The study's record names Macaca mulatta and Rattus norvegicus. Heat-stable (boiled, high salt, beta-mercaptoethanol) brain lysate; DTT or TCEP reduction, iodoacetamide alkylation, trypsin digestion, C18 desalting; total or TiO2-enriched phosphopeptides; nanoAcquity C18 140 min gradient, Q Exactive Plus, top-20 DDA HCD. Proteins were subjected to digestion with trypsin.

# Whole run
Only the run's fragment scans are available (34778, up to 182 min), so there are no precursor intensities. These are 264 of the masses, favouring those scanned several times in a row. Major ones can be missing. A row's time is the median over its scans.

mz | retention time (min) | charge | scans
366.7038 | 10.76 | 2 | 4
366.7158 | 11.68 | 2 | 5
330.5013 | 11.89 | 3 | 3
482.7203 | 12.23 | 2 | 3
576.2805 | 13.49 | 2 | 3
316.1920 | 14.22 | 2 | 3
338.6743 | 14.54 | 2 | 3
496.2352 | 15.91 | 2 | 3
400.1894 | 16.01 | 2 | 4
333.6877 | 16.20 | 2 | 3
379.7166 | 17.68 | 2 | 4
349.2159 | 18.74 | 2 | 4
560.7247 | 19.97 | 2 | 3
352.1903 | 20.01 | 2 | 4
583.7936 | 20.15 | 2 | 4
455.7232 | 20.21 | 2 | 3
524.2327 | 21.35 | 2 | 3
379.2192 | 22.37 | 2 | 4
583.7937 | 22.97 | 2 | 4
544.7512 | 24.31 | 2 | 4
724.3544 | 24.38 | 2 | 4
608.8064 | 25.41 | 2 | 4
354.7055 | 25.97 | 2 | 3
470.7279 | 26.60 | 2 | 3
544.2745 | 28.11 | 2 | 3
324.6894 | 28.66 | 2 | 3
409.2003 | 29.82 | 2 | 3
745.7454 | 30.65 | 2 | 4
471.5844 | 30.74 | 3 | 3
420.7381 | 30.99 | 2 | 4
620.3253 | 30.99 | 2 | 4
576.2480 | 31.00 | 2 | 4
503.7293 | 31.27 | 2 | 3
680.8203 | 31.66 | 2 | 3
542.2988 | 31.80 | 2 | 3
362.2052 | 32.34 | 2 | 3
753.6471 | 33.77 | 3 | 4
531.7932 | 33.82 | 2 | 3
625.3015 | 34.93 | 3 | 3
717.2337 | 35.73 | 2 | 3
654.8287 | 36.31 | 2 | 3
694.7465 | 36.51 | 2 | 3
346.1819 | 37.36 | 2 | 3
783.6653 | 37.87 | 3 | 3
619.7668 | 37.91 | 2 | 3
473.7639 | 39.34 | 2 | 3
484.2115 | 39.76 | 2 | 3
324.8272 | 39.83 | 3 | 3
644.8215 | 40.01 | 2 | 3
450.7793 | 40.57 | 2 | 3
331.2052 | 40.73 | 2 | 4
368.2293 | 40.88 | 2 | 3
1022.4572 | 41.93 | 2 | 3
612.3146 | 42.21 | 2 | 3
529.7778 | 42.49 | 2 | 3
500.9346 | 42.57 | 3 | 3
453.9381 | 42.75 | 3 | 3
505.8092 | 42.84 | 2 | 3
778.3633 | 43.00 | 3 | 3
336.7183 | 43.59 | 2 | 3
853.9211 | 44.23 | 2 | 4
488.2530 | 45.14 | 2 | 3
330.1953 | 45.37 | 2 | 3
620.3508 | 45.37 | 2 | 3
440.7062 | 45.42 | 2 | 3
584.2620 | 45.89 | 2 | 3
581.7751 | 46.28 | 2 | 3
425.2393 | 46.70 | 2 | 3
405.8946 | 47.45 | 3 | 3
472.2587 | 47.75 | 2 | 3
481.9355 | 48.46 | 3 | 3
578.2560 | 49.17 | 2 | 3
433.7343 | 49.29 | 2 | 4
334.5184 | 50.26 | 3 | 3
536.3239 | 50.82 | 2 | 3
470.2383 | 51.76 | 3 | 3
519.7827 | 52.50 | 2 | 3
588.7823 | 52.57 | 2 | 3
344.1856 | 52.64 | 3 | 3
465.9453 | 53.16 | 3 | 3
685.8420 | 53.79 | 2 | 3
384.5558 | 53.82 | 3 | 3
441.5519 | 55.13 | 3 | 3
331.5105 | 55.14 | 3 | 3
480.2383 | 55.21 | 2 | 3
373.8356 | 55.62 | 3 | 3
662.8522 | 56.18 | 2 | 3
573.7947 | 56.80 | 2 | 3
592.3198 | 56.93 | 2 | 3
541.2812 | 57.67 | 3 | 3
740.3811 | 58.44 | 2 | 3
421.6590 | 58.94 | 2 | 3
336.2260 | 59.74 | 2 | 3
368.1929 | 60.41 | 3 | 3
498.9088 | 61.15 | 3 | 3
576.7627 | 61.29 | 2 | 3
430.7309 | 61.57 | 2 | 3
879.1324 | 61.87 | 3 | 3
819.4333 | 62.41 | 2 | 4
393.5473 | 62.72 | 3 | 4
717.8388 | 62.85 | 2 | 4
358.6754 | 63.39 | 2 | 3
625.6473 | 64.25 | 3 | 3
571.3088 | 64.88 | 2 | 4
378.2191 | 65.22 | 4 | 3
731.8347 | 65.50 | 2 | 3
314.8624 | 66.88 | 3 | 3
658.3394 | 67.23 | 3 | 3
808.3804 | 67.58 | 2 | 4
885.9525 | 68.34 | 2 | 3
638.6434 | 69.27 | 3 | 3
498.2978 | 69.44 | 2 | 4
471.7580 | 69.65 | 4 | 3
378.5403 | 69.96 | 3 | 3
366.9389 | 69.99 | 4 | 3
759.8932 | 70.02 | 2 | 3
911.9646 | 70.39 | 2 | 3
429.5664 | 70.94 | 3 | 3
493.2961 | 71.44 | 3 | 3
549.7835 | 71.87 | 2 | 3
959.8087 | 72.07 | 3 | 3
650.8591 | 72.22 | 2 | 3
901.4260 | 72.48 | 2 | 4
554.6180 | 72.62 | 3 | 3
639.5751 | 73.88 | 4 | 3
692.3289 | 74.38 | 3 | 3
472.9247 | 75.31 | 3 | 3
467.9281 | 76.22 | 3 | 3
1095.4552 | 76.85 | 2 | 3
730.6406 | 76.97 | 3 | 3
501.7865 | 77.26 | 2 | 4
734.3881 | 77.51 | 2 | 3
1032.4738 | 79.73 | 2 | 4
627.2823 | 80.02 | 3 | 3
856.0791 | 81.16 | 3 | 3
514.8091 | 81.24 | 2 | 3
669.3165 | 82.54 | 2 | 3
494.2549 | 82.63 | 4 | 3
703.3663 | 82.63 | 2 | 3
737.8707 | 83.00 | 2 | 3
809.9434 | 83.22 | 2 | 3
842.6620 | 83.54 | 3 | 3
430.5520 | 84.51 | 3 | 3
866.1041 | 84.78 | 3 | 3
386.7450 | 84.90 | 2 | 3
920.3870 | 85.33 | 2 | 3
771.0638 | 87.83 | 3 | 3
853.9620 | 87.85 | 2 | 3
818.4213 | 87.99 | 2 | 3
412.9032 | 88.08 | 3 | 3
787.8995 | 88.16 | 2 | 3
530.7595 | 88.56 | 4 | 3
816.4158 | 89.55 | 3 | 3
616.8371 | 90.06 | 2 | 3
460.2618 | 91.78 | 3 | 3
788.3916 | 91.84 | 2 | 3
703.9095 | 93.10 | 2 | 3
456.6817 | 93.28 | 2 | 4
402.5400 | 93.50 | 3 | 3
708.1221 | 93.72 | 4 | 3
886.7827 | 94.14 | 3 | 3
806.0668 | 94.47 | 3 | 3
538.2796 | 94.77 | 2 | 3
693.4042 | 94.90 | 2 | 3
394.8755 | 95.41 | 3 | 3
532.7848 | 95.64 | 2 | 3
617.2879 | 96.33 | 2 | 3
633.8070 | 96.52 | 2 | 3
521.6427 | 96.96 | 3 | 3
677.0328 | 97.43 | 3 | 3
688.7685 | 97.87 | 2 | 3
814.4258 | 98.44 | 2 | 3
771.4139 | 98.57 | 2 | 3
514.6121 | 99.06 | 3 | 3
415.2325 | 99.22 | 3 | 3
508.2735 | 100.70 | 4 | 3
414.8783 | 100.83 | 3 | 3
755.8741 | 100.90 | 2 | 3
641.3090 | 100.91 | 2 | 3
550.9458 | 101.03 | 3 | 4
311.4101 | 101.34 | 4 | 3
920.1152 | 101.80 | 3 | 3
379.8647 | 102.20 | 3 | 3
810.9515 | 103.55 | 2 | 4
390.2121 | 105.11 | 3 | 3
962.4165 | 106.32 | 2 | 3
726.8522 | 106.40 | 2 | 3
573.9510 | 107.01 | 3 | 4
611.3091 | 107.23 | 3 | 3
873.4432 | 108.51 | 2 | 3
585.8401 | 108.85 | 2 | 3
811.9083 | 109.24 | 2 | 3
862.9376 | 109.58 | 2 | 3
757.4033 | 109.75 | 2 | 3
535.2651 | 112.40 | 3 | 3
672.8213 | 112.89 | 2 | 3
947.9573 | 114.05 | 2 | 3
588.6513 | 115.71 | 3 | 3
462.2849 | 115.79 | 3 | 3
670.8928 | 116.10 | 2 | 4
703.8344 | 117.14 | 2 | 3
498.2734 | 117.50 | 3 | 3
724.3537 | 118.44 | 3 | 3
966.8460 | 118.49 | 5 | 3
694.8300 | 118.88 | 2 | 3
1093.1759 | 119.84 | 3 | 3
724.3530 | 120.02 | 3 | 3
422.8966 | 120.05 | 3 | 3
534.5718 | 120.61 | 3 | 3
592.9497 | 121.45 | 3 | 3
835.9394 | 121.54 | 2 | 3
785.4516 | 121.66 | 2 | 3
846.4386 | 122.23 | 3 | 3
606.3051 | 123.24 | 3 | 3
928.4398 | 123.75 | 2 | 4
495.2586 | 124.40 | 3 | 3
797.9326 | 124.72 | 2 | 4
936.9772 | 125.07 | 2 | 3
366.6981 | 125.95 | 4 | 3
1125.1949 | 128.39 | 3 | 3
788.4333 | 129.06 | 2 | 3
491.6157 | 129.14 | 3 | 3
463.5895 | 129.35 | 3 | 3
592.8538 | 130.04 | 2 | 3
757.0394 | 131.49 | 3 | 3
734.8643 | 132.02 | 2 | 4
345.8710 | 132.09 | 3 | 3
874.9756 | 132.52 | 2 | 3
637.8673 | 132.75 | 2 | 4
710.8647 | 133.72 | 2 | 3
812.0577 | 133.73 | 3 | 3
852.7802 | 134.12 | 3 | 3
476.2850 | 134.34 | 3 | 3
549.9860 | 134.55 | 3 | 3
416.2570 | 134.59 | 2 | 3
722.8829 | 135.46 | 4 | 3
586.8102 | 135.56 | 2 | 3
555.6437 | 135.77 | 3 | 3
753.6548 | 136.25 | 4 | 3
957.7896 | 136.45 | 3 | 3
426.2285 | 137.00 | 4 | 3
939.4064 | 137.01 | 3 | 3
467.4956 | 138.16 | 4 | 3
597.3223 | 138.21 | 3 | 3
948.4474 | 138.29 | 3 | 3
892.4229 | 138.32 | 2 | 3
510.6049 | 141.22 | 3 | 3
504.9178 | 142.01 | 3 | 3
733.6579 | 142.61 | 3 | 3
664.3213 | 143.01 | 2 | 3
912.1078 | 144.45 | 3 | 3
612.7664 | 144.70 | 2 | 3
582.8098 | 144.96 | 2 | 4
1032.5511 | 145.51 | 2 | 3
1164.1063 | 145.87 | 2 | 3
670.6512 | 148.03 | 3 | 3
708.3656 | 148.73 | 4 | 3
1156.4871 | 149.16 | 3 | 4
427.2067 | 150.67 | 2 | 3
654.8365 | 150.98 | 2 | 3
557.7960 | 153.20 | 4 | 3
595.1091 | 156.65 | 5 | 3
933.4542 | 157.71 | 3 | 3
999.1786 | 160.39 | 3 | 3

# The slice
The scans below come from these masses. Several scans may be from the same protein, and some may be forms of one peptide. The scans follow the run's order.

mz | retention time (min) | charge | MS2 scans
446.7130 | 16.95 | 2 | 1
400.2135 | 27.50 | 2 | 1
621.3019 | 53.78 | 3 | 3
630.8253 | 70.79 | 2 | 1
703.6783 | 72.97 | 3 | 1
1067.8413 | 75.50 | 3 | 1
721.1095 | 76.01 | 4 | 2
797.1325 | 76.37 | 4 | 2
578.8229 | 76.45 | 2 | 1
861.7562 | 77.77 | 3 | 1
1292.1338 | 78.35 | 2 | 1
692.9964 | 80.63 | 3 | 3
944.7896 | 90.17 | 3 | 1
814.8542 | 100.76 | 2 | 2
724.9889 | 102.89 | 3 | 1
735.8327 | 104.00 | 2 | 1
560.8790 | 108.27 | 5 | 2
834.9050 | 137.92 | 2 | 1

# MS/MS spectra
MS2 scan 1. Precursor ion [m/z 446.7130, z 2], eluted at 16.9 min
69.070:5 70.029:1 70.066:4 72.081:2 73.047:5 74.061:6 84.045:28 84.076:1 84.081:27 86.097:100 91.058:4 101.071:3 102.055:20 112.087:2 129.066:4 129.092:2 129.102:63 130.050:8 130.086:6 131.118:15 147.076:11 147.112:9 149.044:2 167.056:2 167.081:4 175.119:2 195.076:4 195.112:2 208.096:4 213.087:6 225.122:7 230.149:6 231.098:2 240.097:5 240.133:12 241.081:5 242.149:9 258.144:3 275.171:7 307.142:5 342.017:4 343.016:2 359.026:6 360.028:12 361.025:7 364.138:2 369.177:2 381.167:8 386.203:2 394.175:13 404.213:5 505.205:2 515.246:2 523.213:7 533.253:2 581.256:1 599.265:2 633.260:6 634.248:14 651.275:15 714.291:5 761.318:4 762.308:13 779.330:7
What it could be:
1) IQAESGC(+57.02)K	0.65
2) another sequence or form	0.35
Fragment matches:
mz,ion
84.05,imm E-H2O
84.08,imm K-NH3
86.10,imm L/I
101.07,imm Q
102.06,imm E
129.10,y1-H2O
130.09,y1-NH3
147.11,y1
225.12,b2-NH3
242.15,b2
307.14,y2
381.17,y7-H2O(2+)
633.26,y6-H2O
634.25,y6-NH3
651.28,y6
761.32,y7-H2O
762.31,y7-NH3
779.33,y7

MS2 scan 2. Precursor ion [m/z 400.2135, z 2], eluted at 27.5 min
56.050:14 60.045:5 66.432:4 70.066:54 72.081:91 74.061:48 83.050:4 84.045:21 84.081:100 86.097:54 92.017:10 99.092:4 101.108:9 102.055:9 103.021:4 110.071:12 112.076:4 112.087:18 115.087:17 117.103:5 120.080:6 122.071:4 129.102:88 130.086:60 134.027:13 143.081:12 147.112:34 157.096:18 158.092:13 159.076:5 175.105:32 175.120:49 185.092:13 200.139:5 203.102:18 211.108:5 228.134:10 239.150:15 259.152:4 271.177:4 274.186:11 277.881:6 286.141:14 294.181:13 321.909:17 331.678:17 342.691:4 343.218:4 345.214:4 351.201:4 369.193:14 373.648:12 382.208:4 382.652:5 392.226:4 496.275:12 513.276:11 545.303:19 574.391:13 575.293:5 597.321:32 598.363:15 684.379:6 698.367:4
What it could be:
1) TTTTTFK	0.99
Fragment matches:
mz,ion
74.06,a1
84.08,imm K-NH3
101.11,imm K
120.08,imm F
129.10,y1-H2O
130.09,y1-NH3
147.11,y1
175.11,a2
185.09,b2-H2O
203.10,b2
286.14,b3-H2O
294.18,y2
496.28,y4
597.32,y5
698.37,y6

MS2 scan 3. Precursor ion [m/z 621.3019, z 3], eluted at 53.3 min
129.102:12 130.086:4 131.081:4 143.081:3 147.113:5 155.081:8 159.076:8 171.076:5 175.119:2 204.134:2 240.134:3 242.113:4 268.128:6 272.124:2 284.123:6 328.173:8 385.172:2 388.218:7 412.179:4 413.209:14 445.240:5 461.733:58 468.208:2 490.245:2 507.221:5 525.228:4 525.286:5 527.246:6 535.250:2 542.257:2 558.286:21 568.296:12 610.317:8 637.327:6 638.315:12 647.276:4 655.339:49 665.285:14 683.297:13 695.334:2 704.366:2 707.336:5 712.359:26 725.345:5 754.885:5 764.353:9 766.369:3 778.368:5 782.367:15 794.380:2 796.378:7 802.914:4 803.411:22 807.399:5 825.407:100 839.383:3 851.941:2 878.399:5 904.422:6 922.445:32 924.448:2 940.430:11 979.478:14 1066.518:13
What it could be:
1) TGP(+15.99)P(+15.99)GPSGISGPP(+15.99)GPP(+15.99)GPSGK	0.80
2) another sequence or form	0.20
Fragment matches:
mz,ion
129.10,y1-H2O
130.09,y1-NH3
131.08,a2
143.08,int. GP(+15.99)-CO
147.11,y1
155.08,int. GP
159.08,b2
171.08,int. GP(+15.99)
204.13,y2
242.11,int. GPS
268.13,int. P(+15.99)GP
272.12,b3
284.12,int. GP(+15.99)P(+15.99)
328.17,y7(2+)
385.17,b4
388.22,y4
412.18,int. P(+15.99)GPSG
413.21,y9(2+)
445.24,y5
461.73,y10(2+)
468.21,int. P(+15.99)P(+15.99)GPS
490.25,y11(2+)
525.23,int. P(+15.99)P(+15.99)GPSG
535.25,int. PP(+15.99)GPP(+15.99)G
558.29,y6
637.33,y7-H2O
638.32,y7-NH3
655.34,y7
665.29,b8-H2O
683.30,b8
695.33,y8-NH3
712.36,y8
778.37,b9-H2O
796.38,b9
807.40,y9-H2O
825.41,y9
940.43,b11
979.48,y11
1066.52,y12

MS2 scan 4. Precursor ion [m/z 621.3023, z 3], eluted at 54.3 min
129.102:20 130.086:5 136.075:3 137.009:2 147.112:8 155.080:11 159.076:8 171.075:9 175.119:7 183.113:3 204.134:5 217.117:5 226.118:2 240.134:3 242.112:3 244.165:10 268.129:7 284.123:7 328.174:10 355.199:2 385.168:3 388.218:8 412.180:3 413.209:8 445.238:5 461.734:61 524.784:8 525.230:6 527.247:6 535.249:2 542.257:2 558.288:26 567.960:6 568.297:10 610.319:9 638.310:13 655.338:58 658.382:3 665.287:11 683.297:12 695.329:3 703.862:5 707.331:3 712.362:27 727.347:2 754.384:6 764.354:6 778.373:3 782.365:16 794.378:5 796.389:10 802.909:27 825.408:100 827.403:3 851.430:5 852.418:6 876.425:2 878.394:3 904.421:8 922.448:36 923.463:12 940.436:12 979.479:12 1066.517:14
What it could be:
1) TGP(+15.99)P(+15.99)GPSGISGPP(+15.99)GPP(+15.99)GPSGK	0.45
2) TGPP(+15.99)GP(+15.99)SGISGPP(+15.99)GPP(+15.99)GPSGK	0.25
3) another sequence or form	0.30
The doubt is over which residue is modified.
Fragment matches, taking the likeliest candidate:
mz,ion
129.10,y1-H2O
130.09,y1-NH3
147.11,y1
155.08,int. GP
159.08,b2
171.08,int. GP(+15.99)
204.13,y2
242.11,int. GPS
268.13,int. P(+15.99)GP
284.12,int. GP(+15.99)P(+15.99)
328.17,y7(2+)
355.20,int. PSGI
385.17,b4
388.22,y4
412.18,int. P(+15.99)GPSG
413.21,y9(2+)
445.24,y5
461.73,y10(2+)
525.23,int. P(+15.99)P(+15.99)GPSG
535.25,int. PP(+15.99)GPP(+15.99)G
558.29,y6
638.31,y7-NH3
655.34,y7
665.29,b8-H2O
683.30,b8
695.33,y8-NH3
712.36,y8
778.37,b9-H2O
796.39,b9
825.41,y9
852.42,y19(2+)
940.44,b11
979.48,y11
1066.52,y12

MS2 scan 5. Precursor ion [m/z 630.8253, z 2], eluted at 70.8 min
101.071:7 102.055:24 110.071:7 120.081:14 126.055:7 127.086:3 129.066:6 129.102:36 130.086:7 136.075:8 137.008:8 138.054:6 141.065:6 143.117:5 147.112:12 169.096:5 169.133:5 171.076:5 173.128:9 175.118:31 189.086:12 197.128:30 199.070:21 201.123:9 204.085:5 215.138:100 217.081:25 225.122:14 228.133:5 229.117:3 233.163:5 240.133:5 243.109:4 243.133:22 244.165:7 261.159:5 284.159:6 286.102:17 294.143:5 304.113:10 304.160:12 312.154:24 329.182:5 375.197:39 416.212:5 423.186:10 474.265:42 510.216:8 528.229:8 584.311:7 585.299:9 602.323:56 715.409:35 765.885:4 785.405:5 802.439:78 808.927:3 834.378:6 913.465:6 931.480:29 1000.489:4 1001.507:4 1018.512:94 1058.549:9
What it could be:
1) ELSESLQVAER	0.99
Fragment matches:
mz,ion
101.07,imm Q
102.06,a1
173.13,int. LS-CO
175.12,y1
189.09,int. SE-CO
199.07,int. SE-H2O
201.12,int. LS
215.14,a2
217.08,int. SE
225.12,b2-H2O
228.13,int. QV
243.13,b2
286.10,int. SES-H2O
304.11,int. SES
304.16,y2
312.15,b3-H2O
329.18,int. SLQ
375.20,y3
474.27,y4
528.23,b5-H2O
584.31,y5-H2O
585.30,y5-NH3
602.32,y5
715.41,y6
785.41,y7-NH3
802.44,y7
913.47,y8-H2O
931.48,y8
1018.51,y9

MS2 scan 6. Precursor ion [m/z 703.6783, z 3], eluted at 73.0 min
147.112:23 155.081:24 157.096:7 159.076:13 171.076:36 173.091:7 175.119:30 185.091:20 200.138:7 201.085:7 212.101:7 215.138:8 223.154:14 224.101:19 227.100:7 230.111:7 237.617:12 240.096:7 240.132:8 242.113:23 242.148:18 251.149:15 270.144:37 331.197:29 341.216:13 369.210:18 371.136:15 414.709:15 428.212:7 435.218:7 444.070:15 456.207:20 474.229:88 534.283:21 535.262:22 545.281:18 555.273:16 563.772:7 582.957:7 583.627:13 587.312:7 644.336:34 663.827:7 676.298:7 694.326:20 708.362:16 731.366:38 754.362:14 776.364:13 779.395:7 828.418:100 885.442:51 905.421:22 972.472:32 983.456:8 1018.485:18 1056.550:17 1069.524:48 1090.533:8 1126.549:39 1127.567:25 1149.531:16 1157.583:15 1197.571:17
What it could be:
1) GEP(+15.99)GVVGAAGTAGPSGPSGLP(+15.99)GER	0.70
2) another sequence or form	0.30
Fragment matches:
mz,ion
155.08,int. GP
157.10,int. GV
159.08,a2
171.08,int. P(+15.99)G
173.09,int. TA
175.12,y1
185.09,int. PS
212.10,int. AGT-H2O
224.10,int. GPS-H2O
230.11,int. AGT
237.62,y4(2+)
242.11,int. GPS
270.14,int. P(+15.99)GV
369.21,int. P(+15.99)GVV
414.71,y8(2+)
428.21,a5
456.21,b5
474.23,y4
535.26,y11(2+)
555.27,b6
563.77,y12(2+)
587.31,y5
644.34,y6
731.37,y7
754.36,b9
828.42,y8
885.44,y9
972.47,y10
1069.52,y11
1126.55,y12
1197.57,y13

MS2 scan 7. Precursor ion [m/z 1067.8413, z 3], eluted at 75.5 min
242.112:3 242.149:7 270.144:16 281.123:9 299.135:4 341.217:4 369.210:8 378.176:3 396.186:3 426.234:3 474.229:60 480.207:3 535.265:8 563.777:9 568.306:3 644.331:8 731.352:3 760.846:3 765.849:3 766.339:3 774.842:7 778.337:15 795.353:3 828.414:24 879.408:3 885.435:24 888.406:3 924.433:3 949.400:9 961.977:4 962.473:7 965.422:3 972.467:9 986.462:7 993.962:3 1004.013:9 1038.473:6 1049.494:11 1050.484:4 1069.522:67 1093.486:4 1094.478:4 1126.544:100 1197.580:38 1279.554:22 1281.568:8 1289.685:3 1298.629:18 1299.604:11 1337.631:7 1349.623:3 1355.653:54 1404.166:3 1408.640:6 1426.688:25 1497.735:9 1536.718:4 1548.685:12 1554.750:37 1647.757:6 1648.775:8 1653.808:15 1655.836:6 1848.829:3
What it could be: no confident match

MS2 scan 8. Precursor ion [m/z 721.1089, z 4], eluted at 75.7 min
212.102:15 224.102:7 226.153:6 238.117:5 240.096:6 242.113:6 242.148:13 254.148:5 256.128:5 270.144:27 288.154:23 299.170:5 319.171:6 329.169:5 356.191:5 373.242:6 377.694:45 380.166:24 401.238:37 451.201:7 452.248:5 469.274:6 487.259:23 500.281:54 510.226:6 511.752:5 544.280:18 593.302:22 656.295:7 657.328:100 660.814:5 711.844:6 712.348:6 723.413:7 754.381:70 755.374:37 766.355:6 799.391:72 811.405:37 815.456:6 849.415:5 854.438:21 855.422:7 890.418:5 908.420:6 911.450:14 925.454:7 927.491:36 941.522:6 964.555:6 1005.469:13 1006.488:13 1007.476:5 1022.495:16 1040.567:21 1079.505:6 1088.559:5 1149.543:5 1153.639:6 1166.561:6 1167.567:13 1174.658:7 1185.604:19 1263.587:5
What it could be:
1) GP(+15.99)KGENGVVGPTGPVGAAGPSGPNGPP(+15.99)GPAGSR	0.70
2) another sequence or form	0.30
Fragment matches:
mz,ion
212.10,int. PN
224.10,int. GPS-H2O
238.12,int. GPT-H2O
242.11,int. GPS
242.15,int. P(+15.99)K
254.15,int. VGP
256.13,int. GPT
299.17,b3
319.17,y3
329.17,y7(2+)
356.19,b4
377.69,y8(2+)
452.25,int. PTGPV
487.26,y5
510.23,int. PSGPNG
511.75,y11(2+)
544.28,y6
656.30,b7
657.33,y7
660.81,y15(2+)
754.38,y8
811.41,y9
849.42,y20-H2O(2+)
854.44,b9
908.42,y10-NH3
911.45,b10
1005.47,y11-NH3
1022.50,y11
1079.51,y12
1149.54,b13-NH3
1166.56,b13
1263.59,y14

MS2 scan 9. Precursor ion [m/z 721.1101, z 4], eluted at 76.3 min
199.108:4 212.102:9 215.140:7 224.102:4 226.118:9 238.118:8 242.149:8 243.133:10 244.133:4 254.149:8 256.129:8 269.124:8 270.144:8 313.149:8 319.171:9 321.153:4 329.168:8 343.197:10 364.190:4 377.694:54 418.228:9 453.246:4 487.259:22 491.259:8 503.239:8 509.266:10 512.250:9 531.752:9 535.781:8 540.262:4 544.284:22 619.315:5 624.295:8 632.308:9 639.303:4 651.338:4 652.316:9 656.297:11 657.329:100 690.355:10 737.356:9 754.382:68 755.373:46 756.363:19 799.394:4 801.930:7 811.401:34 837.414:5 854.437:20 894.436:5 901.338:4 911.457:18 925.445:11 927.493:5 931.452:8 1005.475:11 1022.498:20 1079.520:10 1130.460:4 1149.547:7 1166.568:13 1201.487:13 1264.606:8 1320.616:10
What it could be:
1) GP(+15.99)KGENGVVGPTGPVGAAGPSGPNGPP(+15.99)GPAGSR	0.65
2) another sequence or form	0.35
Fragment matches:
mz,ion
199.11,int. PT
212.10,int. PN
226.12,int. AGP
238.12,int. GPT-H2O
242.15,int. P(+15.99)K
244.13,y5(2+)
254.15,int. VGP
256.13,int. GPT
269.12,int. GPN
313.15,int. GPTG
319.17,y3
329.17,y7(2+)
377.69,y8(2+)
453.25,int. PVGAAG
487.26,y5
503.24,y11-NH3(2+)
509.27,int. PTGPVG
531.75,y12-NH3(2+)
540.26,y12(2+)
544.28,y6
656.30,b7
657.33,y7
737.36,b8-H2O
754.38,y8
755.37,b8
811.40,y9
837.41,b9-NH3
854.44,b9
894.44,b10-NH3
911.46,b10
925.45,y10
1005.48,y11-NH3
1022.50,y11
1079.52,y12
1149.55,b13-NH3
1166.57,b13
1320.62,y15

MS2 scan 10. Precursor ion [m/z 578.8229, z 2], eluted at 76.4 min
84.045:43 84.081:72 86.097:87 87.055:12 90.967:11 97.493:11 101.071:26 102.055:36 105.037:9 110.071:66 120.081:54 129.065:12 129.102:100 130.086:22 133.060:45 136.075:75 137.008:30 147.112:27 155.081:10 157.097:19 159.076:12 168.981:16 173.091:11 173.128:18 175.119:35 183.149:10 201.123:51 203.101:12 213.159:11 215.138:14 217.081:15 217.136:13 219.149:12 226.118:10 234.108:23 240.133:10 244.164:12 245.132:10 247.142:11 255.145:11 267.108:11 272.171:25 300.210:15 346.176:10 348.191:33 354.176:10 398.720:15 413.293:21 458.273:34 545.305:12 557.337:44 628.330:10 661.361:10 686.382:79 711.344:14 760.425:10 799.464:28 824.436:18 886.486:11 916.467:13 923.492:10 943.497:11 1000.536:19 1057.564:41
What it could be:
1) VGGGSIEVSVPR	0.90
Fragment matches:
mz,ion
84.05,imm E-H2O
86.10,imm L/I
102.06,imm E
129.10,a2
157.10,b2
175.12,y1
255.15,y2-NH3
272.17,y2
458.27,y4
557.34,y5
686.38,y6
799.46,y7
886.49,y8
1000.54,y10
1057.56,y11

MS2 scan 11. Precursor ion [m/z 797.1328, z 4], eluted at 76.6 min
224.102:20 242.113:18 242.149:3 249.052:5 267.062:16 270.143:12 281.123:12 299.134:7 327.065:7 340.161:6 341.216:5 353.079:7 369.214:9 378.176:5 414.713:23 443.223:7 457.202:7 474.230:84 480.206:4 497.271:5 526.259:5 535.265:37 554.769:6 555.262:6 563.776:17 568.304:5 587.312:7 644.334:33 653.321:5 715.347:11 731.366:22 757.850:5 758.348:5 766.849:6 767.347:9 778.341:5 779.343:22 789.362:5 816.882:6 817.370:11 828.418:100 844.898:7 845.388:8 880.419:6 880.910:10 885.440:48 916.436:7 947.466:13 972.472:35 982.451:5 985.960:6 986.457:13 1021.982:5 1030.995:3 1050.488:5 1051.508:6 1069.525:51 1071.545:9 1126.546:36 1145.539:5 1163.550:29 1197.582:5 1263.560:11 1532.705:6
What it could be:
1) GPSGPP(+15.99)GPDGNKGEP(+15.99)GVVGAAGTAGPSGPSGLP(+15.99)GER	0.35
2) another sequence or form	0.65
Fragment matches:
mz,ion
224.10,b3-H2O
242.11,b3
270.14,int. P(+15.99)GV
281.12,b4-H2O
299.13,b4
369.21,int. P(+15.99)GVV
378.18,b5-H2O
414.71,y8(2+)
443.22,y9(2+)
457.20,y4-NH3
474.23,y4
480.21,int. PP(+15.99)GPD
497.27,int. P(+15.99)GVVGA
526.26,y11-H2O(2+)
535.27,y11(2+)
554.77,y12-H2O(2+)
555.26,y12-NH3(2+)
563.78,y12(2+)
587.31,y5
644.33,y6
731.37,y7
757.85,b17-H2O(2+)
758.35,b17-H2O(2+)+i
766.85,b17(2+)
767.35,b17(2+)+i
778.34,b9
828.42,y8
844.90,b19(2+)
880.42,b20(2+)
885.44,y9
972.47,y10
985.96,b23-H2O(2+)
986.46,b23-NH3(2+)
1050.49,b25-NH3(2+)
1051.51,y11-H2O
1069.53,y11
1126.55,y12
1197.58,y13
1263.56,b14
1532.71,b17

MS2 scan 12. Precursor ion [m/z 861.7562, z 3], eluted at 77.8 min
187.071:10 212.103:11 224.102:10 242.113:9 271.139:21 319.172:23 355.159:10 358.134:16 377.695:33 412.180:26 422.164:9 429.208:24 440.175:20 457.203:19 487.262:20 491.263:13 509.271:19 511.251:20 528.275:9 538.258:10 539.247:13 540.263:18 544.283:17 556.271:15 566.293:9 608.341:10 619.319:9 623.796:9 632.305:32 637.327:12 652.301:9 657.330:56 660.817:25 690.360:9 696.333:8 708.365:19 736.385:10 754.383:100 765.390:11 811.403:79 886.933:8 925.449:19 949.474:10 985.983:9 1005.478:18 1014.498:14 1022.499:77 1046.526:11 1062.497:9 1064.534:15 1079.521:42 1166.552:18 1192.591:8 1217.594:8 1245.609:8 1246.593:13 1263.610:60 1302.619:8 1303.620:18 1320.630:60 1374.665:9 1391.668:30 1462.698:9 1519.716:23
What it could be:
1) GENGVVGPTGPVGAAGPSGPNGPP(+15.99)GPAGSR	0.90
Fragment matches:
mz,ion
187.07,b2
212.10,int. PN
224.10,int. GPS-H2O
242.11,int. GPS
271.14,int. NGV
319.17,y3
358.13,b4
377.70,y8(2+)
429.21,a5
440.18,b5-NH3
457.20,b5
487.26,y5
509.27,int. PTGPVG
528.28,a6
538.26,b6-H2O
539.25,b6-NH3
540.26,y12(2+)
544.28,y6
556.27,b6
623.80,y14-NH3(2+)
632.31,y14(2+)
652.30,y15-NH3(2+)
657.33,y7
660.82,y15(2+)
696.33,y16(2+)
754.38,y8
886.93,y21(2+)
925.45,y10
985.98,y23(2+)
1005.48,y11-NH3
1014.50,y24(2+)
1022.50,y11
1046.53,b12-H2O
1062.50,y12-NH3
1064.53,b12
1079.52,y12
1166.55,y13
1192.59,b14
1245.61,b15-H2O
1246.59,b15-NH3
1303.62,b16-NH3
1391.67,y16
1462.70,y17
1519.72,y18

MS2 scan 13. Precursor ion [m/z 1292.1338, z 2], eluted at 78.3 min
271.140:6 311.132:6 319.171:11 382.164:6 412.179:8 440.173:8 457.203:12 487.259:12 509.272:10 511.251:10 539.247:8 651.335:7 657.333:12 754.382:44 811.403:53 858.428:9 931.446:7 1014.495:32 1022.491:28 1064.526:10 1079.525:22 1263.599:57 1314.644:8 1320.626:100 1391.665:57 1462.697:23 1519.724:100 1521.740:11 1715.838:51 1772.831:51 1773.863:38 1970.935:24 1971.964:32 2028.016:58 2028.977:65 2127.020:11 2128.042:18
Same neutral mass as scan 12, in a different charge state. Recurring here: that scan's y7, y8, y11, y12, y16, y17, y18 and y24(2+).
What it could be:
1) GENGVVGPTGPVGAAGPSGPNGPP(+15.99)GPAGSR	0.70
2) another sequence or form	0.30
Fragment matches:
mz,ion
271.14,int. NGV
319.17,y3
440.17,b5-NH3
457.20,b5
487.26,y5
509.27,int. PTGPVG
539.25,b6-NH3
657.33,y7
754.38,y8
811.40,b9
858.43,y20(2+)
1014.50,y24(2+)
1022.49,y11
1064.53,b12
1079.53,y12
1263.60,y14
1320.63,y15
1391.67,y16
1462.70,y17
1519.72,y18
1715.84,y20
1772.83,b21
1970.94,y23
2028.02,y24
2127.02,y25

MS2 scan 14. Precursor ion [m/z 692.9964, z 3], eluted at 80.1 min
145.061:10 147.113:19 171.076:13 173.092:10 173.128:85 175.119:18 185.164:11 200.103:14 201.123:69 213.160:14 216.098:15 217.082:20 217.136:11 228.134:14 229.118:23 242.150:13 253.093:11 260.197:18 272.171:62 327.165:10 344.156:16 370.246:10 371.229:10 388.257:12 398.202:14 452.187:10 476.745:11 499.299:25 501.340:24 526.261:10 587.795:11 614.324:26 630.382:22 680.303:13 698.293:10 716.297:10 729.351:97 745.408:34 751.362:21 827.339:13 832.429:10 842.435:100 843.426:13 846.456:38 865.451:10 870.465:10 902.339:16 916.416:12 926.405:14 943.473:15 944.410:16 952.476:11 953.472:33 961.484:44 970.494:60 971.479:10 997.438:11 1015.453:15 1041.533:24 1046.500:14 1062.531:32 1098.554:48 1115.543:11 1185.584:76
What it could be:
1) VQ(+0.98)AQHDYTATDTDELQLK	0.75
2) VQAQ(+0.98)HDYTATDTDELQLK	0.20
The doubt is over which residue is modified.
Fragment matches, taking the likeliest candidate:
mz,ion
147.11,y1
201.12,a2
229.12,b2
260.20,y2
370.25,y3-H2O
371.23,y3-NH3
388.26,y3
452.19,int. AQHD
501.34,y4
630.38,y5
680.30,b6
745.41,y6
846.46,y7
916.42,y16-NH3(2+)
926.41,b8-H2O
943.47,y8-H2O
944.41,b8
961.48,y8
997.44,b9-H2O
1015.45,b9
1062.53,y9

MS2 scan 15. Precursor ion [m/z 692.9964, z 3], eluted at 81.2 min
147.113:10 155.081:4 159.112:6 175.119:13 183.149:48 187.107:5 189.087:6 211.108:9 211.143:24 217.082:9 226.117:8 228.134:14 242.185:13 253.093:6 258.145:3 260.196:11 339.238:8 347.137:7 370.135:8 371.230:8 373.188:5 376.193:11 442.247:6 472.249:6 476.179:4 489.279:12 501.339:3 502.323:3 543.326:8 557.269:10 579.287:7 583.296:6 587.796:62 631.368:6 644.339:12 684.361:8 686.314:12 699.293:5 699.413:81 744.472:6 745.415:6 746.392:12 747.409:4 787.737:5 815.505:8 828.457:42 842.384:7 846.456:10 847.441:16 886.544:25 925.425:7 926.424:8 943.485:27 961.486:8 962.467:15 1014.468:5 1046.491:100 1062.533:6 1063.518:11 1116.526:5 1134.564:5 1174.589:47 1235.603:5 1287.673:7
What it could be:
1) VQAQHDYTATDTDELQ(+0.98)LK	0.95
Fragment matches:
mz,ion
147.11,y1
211.11,b2-NH3
228.13,b2
242.19,y2-H2O
260.20,y2
371.23,y3-H2O
502.32,y4
631.37,y5
746.39,y6
842.38,b7
847.44,y7
925.43,y16(2+)
962.47,y8
1014.47,b9
1046.49,y9-NH3
1063.52,y9
1134.56,y10
1235.60,y11

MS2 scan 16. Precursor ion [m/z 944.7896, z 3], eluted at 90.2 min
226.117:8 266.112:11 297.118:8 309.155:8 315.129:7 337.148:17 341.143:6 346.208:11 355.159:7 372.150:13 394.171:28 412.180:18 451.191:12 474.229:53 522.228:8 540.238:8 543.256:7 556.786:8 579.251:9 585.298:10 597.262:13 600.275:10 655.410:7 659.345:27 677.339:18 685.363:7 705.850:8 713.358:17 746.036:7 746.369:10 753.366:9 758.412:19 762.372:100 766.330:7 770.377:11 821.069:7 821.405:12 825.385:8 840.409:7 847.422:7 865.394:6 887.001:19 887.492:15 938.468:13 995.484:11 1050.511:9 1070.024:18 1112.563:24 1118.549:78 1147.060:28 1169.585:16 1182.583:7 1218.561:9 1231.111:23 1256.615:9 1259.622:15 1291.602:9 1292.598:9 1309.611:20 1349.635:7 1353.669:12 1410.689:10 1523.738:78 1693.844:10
What it could be:
1) GEQGPAGPP(+15.99)GFQGLP(+15.99)GPSGPAGEVGKP(+15.99)GER	0.70
2) another sequence or form	0.30
Fragment matches:
mz,ion
226.12,int. GPA
297.12,b3-H2O
315.13,b3
355.16,int. P(+15.99)GPS
372.15,b4
412.18,int. EQGP
451.19,b5-H2O
474.23,y4
522.23,b6-H2O
540.24,b6
543.26,int. PP(+15.99)GFQ
556.79,y11(2+)
579.25,b7-H2O
585.30,y12(2+)
597.26,b7
600.28,int. PP(+15.99)GFQG
659.35,y6
677.34,y14(2+)
705.85,y15(2+)
753.37,y16-H2O(2+)
758.41,y7
762.37,y16(2+)
847.42,y18(2+)
1070.02,y22(2+)
1112.56,y11
1118.55,y23(2+)
1147.06,y24(2+)
1169.59,y12
1182.58,y25(2+)
1231.11,y26(2+)
1256.62,y13
1259.62,y27(2+)
1291.60,b14-H2O
1292.60,b14-H2O+i
1309.61,b14
1353.67,y14
1410.69,y15
1523.74,y16
1693.84,y18

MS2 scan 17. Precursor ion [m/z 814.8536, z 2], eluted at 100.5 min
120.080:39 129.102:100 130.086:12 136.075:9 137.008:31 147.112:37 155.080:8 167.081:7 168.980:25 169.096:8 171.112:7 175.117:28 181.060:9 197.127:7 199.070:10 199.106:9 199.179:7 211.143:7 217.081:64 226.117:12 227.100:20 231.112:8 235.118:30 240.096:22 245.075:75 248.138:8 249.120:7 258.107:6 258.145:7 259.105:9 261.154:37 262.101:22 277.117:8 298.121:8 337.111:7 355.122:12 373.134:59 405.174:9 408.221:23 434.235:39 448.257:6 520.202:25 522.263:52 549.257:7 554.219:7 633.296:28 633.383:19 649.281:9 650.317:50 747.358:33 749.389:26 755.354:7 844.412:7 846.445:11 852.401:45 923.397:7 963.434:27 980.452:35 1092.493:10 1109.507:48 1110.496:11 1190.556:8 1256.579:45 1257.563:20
What it could be:
1) DEQFEQCVQNFNK	0.99
Fragment matches:
mz,ion
120.08,imm F
129.10,y1-H2O
130.09,y1-NH3
147.11,y1
217.08,a2
240.10,int. EQ-H2O
245.08,b2
249.12,int. FE-CO
258.11,int. EQ
259.11,int. FE-H2O
261.15,y2
277.12,int. FE
355.12,b3-H2O
373.13,b3
405.17,int. EQF
408.22,y3
520.20,b4
522.26,y4
633.30,y5-NH3
650.32,y5
749.39,y6
852.40,y7
963.43,y8-NH3
980.45,y8
1109.51,y9
1256.58,y10

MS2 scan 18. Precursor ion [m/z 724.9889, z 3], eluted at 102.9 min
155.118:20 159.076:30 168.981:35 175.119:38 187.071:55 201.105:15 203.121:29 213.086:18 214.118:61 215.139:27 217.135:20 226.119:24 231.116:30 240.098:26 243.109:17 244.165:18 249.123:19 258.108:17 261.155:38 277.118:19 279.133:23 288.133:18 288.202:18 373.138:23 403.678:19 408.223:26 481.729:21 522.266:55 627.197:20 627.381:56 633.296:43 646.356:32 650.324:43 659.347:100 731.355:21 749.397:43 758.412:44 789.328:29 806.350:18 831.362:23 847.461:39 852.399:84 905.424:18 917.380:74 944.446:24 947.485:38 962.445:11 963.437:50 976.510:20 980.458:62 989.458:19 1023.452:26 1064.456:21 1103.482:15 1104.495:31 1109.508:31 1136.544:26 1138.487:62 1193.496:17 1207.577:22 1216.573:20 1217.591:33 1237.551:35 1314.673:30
Against scan 17, this peptide measures about 544.25 Da heavier. Shared peaks include that scan's y2, y3, y4, y5, y6, y7, y8 and y9. Shifted by that mass: that scan's b2 to 789.33 (b7 here), b3 to 917.38 (b8 here), b4 to 1064.46 (b9 here).
What it could be:
1) ADETKDEQFEQCVQNFNK	0.99
Fragment matches:
mz,ion
159.08,a2
187.07,b2
261.16,y2
373.14,int. DEQ
408.22,y3
522.27,y4
633.30,y5-NH3
650.32,y5
749.40,y6
789.33,b7
806.35,y13-NH3(2+)
852.40,y7
917.38,b8
963.44,y8-NH3
980.46,y8
1064.46,b9
1109.51,y9
1193.50,b10

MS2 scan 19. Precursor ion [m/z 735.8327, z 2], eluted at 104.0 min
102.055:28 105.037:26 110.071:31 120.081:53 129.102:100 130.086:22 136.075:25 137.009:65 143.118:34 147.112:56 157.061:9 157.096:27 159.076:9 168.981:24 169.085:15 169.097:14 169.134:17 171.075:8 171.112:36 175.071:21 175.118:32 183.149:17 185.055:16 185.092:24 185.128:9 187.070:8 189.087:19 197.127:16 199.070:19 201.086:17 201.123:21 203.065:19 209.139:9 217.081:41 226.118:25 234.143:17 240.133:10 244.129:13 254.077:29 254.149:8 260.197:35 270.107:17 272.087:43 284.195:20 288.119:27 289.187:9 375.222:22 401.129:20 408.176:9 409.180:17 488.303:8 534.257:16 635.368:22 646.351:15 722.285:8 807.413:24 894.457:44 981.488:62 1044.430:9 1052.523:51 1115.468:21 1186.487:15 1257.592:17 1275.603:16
What it could be:
1) N(+0.98)SSEASSGDFLDLK	0.98
Fragment matches:
mz,ion
102.06,imm E
120.08,imm F
129.10,y1-H2O
130.09,y1-NH3
147.11,y1
175.07,a2
185.06,b2-H2O
203.07,b2
260.20,y2
270.11,int. SEA-H2O
272.09,b3-H2O
288.12,int. SEA
375.22,y3
401.13,b4-H2O
488.30,y4
635.37,y5
807.41,y7
894.46,y8
981.49,y9
1052.52,y10

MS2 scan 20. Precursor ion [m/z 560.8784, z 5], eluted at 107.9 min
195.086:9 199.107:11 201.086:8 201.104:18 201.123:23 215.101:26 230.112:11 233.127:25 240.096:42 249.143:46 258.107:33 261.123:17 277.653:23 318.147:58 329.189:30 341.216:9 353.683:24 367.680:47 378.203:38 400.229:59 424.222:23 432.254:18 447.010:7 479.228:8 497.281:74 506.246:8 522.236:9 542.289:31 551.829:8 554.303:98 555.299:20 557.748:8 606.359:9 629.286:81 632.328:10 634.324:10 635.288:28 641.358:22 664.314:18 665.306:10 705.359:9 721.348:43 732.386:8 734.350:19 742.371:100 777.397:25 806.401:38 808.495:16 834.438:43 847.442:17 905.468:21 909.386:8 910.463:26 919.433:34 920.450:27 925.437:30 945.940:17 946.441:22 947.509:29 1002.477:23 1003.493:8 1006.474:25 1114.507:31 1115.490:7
What it could be:
1) GHNGLQGLP(+15.99)GLAGHHGDQGAP(+15.99)GSVGPAGPR	0.35
2) another sequence or form	0.65
Fragment matches:
mz,ion
195.09,b2
240.10,int. P(+15.99)GS-H2O
249.14,y5(2+)
258.11,int. P(+15.99)GS
277.65,y6(2+)
329.19,y3
400.23,y4
479.23,b5
497.28,y5
554.30,y6
664.31,b7
777.40,b8
910.46,y10
945.94,b20(2+)
946.44,b20(2+)+i
1002.48,b21(2+)
1003.49,y22-H2O(2+)

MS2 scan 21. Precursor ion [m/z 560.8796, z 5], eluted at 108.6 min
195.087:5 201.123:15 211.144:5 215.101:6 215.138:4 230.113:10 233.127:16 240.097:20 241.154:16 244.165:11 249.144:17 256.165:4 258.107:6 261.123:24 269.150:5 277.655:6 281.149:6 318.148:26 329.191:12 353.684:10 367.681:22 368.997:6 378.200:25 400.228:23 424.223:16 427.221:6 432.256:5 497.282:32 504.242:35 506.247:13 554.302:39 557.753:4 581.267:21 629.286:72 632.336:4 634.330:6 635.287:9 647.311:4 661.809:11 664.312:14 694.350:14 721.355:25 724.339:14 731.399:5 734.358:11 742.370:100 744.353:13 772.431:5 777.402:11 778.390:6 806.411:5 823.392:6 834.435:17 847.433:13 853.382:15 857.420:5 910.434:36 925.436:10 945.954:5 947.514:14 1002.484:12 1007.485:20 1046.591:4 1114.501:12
What it could be:
1) GHNGLQGLP(+15.99)GLAGHHGDQGAP(+15.99)GSVGPAGPR	0.30
2) another sequence or form	0.70
Fragment matches:
mz,ion
195.09,b2
240.10,int. P(+15.99)GS-H2O
249.14,y5(2+)
258.11,int. P(+15.99)GS
277.66,y6(2+)
329.19,y3
400.23,y4
497.28,y5
554.30,y6
664.31,b7
777.40,b8
910.43,b19(2+)
945.95,b20(2+)

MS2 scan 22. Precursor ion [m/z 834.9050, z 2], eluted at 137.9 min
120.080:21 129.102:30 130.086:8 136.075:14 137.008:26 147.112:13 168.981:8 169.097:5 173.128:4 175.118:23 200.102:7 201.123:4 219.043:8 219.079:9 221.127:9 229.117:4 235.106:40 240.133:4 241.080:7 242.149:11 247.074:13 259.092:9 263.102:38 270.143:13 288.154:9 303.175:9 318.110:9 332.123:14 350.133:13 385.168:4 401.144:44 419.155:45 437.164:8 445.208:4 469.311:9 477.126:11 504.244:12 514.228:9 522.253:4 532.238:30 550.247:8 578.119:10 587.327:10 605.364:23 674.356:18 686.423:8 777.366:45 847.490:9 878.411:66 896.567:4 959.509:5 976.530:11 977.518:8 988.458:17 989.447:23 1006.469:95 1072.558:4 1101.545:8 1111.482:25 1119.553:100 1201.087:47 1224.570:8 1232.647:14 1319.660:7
What it could be:
1) DFSSIIQTCSGNIQR	0.99
Fragment matches:
mz,ion
120.08,imm F
173.13,int. SI-CO
175.12,y1
201.12,int. SI
235.11,a2
242.15,int. IQ
263.10,b2
270.14,int. SSI-H2O
288.15,int. SSI
303.18,y2
332.12,b3-H2O
350.13,b3
419.16,b4-H2O
437.16,b4
522.25,a5
532.24,b5-H2O
550.25,b5
587.33,y5
674.36,y6
777.37,y7
878.41,y8
988.46,y9-H2O
989.45,y9-NH3
1006.47,y9
1101.55,y10-H2O
1119.55,y10
1232.65,y11
1319.66,y12

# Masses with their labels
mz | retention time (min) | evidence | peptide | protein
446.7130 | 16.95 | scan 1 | IQAESGC(+57.02)K (uncertain) | FUBP3, if the peptide is right
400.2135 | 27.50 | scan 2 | TTTTTFK | HN1
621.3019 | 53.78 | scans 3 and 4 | TGP(+15.99)P(+15.99)GPSGISGPP(+15.99)GPP(+15.99)GPSGK (uncertain) | COL1A2, if the peptide is right
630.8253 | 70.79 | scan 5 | ELSESLQVAER | CLU
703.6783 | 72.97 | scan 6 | GEP(+15.99)GVVGAAGTAGPSGPSGLP(+15.99)GER (uncertain) | COL1A2, if the peptide is right
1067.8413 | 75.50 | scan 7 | unlabelled | -
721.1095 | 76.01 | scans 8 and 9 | GP(+15.99)KGENGVVGPTGPVGAAGPSGPNGPP(+15.99)GPAGSR (uncertain) | COL1A2, if the peptide is right
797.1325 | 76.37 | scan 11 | GPSGPP(+15.99)GPDGNKGEP(+15.99)GVVGAAGTAGPSGPSGLP(+15.99)GER (only a guess) | COL1A2, if the peptide is right
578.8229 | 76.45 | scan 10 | VGGGSIEVSVPR | FUBP3
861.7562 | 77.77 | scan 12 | GENGVVGPTGPVGAAGPSGPNGPP(+15.99)GPAGSR | COL1A2
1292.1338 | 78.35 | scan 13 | GENGVVGPTGPVGAAGPSGPNGPP(+15.99)GPAGSR (uncertain) | COL1A2, if the peptide is right
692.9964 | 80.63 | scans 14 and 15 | VQAQHDYTATDTDELQ(+0.98)LK | Myc box-dependent-interacting protein 1 (G7NB43)
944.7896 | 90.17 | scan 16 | GEQGPAGPP(+15.99)GFQGLP(+15.99)GPSGPAGEVGKP(+15.99)GER (uncertain) | COL1A2, if the peptide is right
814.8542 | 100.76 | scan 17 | DEQFEQCVQNFNK | Myc box-dependent-interacting protein 1 (G7NB43)
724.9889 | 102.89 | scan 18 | ADETKDEQFEQCVQNFNK | Myc box-dependent-interacting protein 1 (G7NB43)
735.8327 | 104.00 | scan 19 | N(+0.98)SSEASSGDFLDLK | HN1
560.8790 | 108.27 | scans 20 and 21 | GHNGLQGLP(+15.99)GLAGHHGDQGAP(+15.99)GSVGPAGPR (only a guess) | COL1A2, if the peptide is right
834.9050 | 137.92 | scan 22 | DFSSIIQTCSGNIQR | Syntaxin-12 (G7MHZ1)

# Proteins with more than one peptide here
- Scans 2 and 19: 2 peptides of HN1 (HN1, H9EQP6). These scans cover residues 2-8 and 86-99 of its 154 residues.
- Scans 14, 15, 17 and 18: 3 peptides of Myc box-dependent-interacting protein 1 (EGK_05768, G7NB43). These scans cover residues 36-53 and 525-542 of its 593 residues.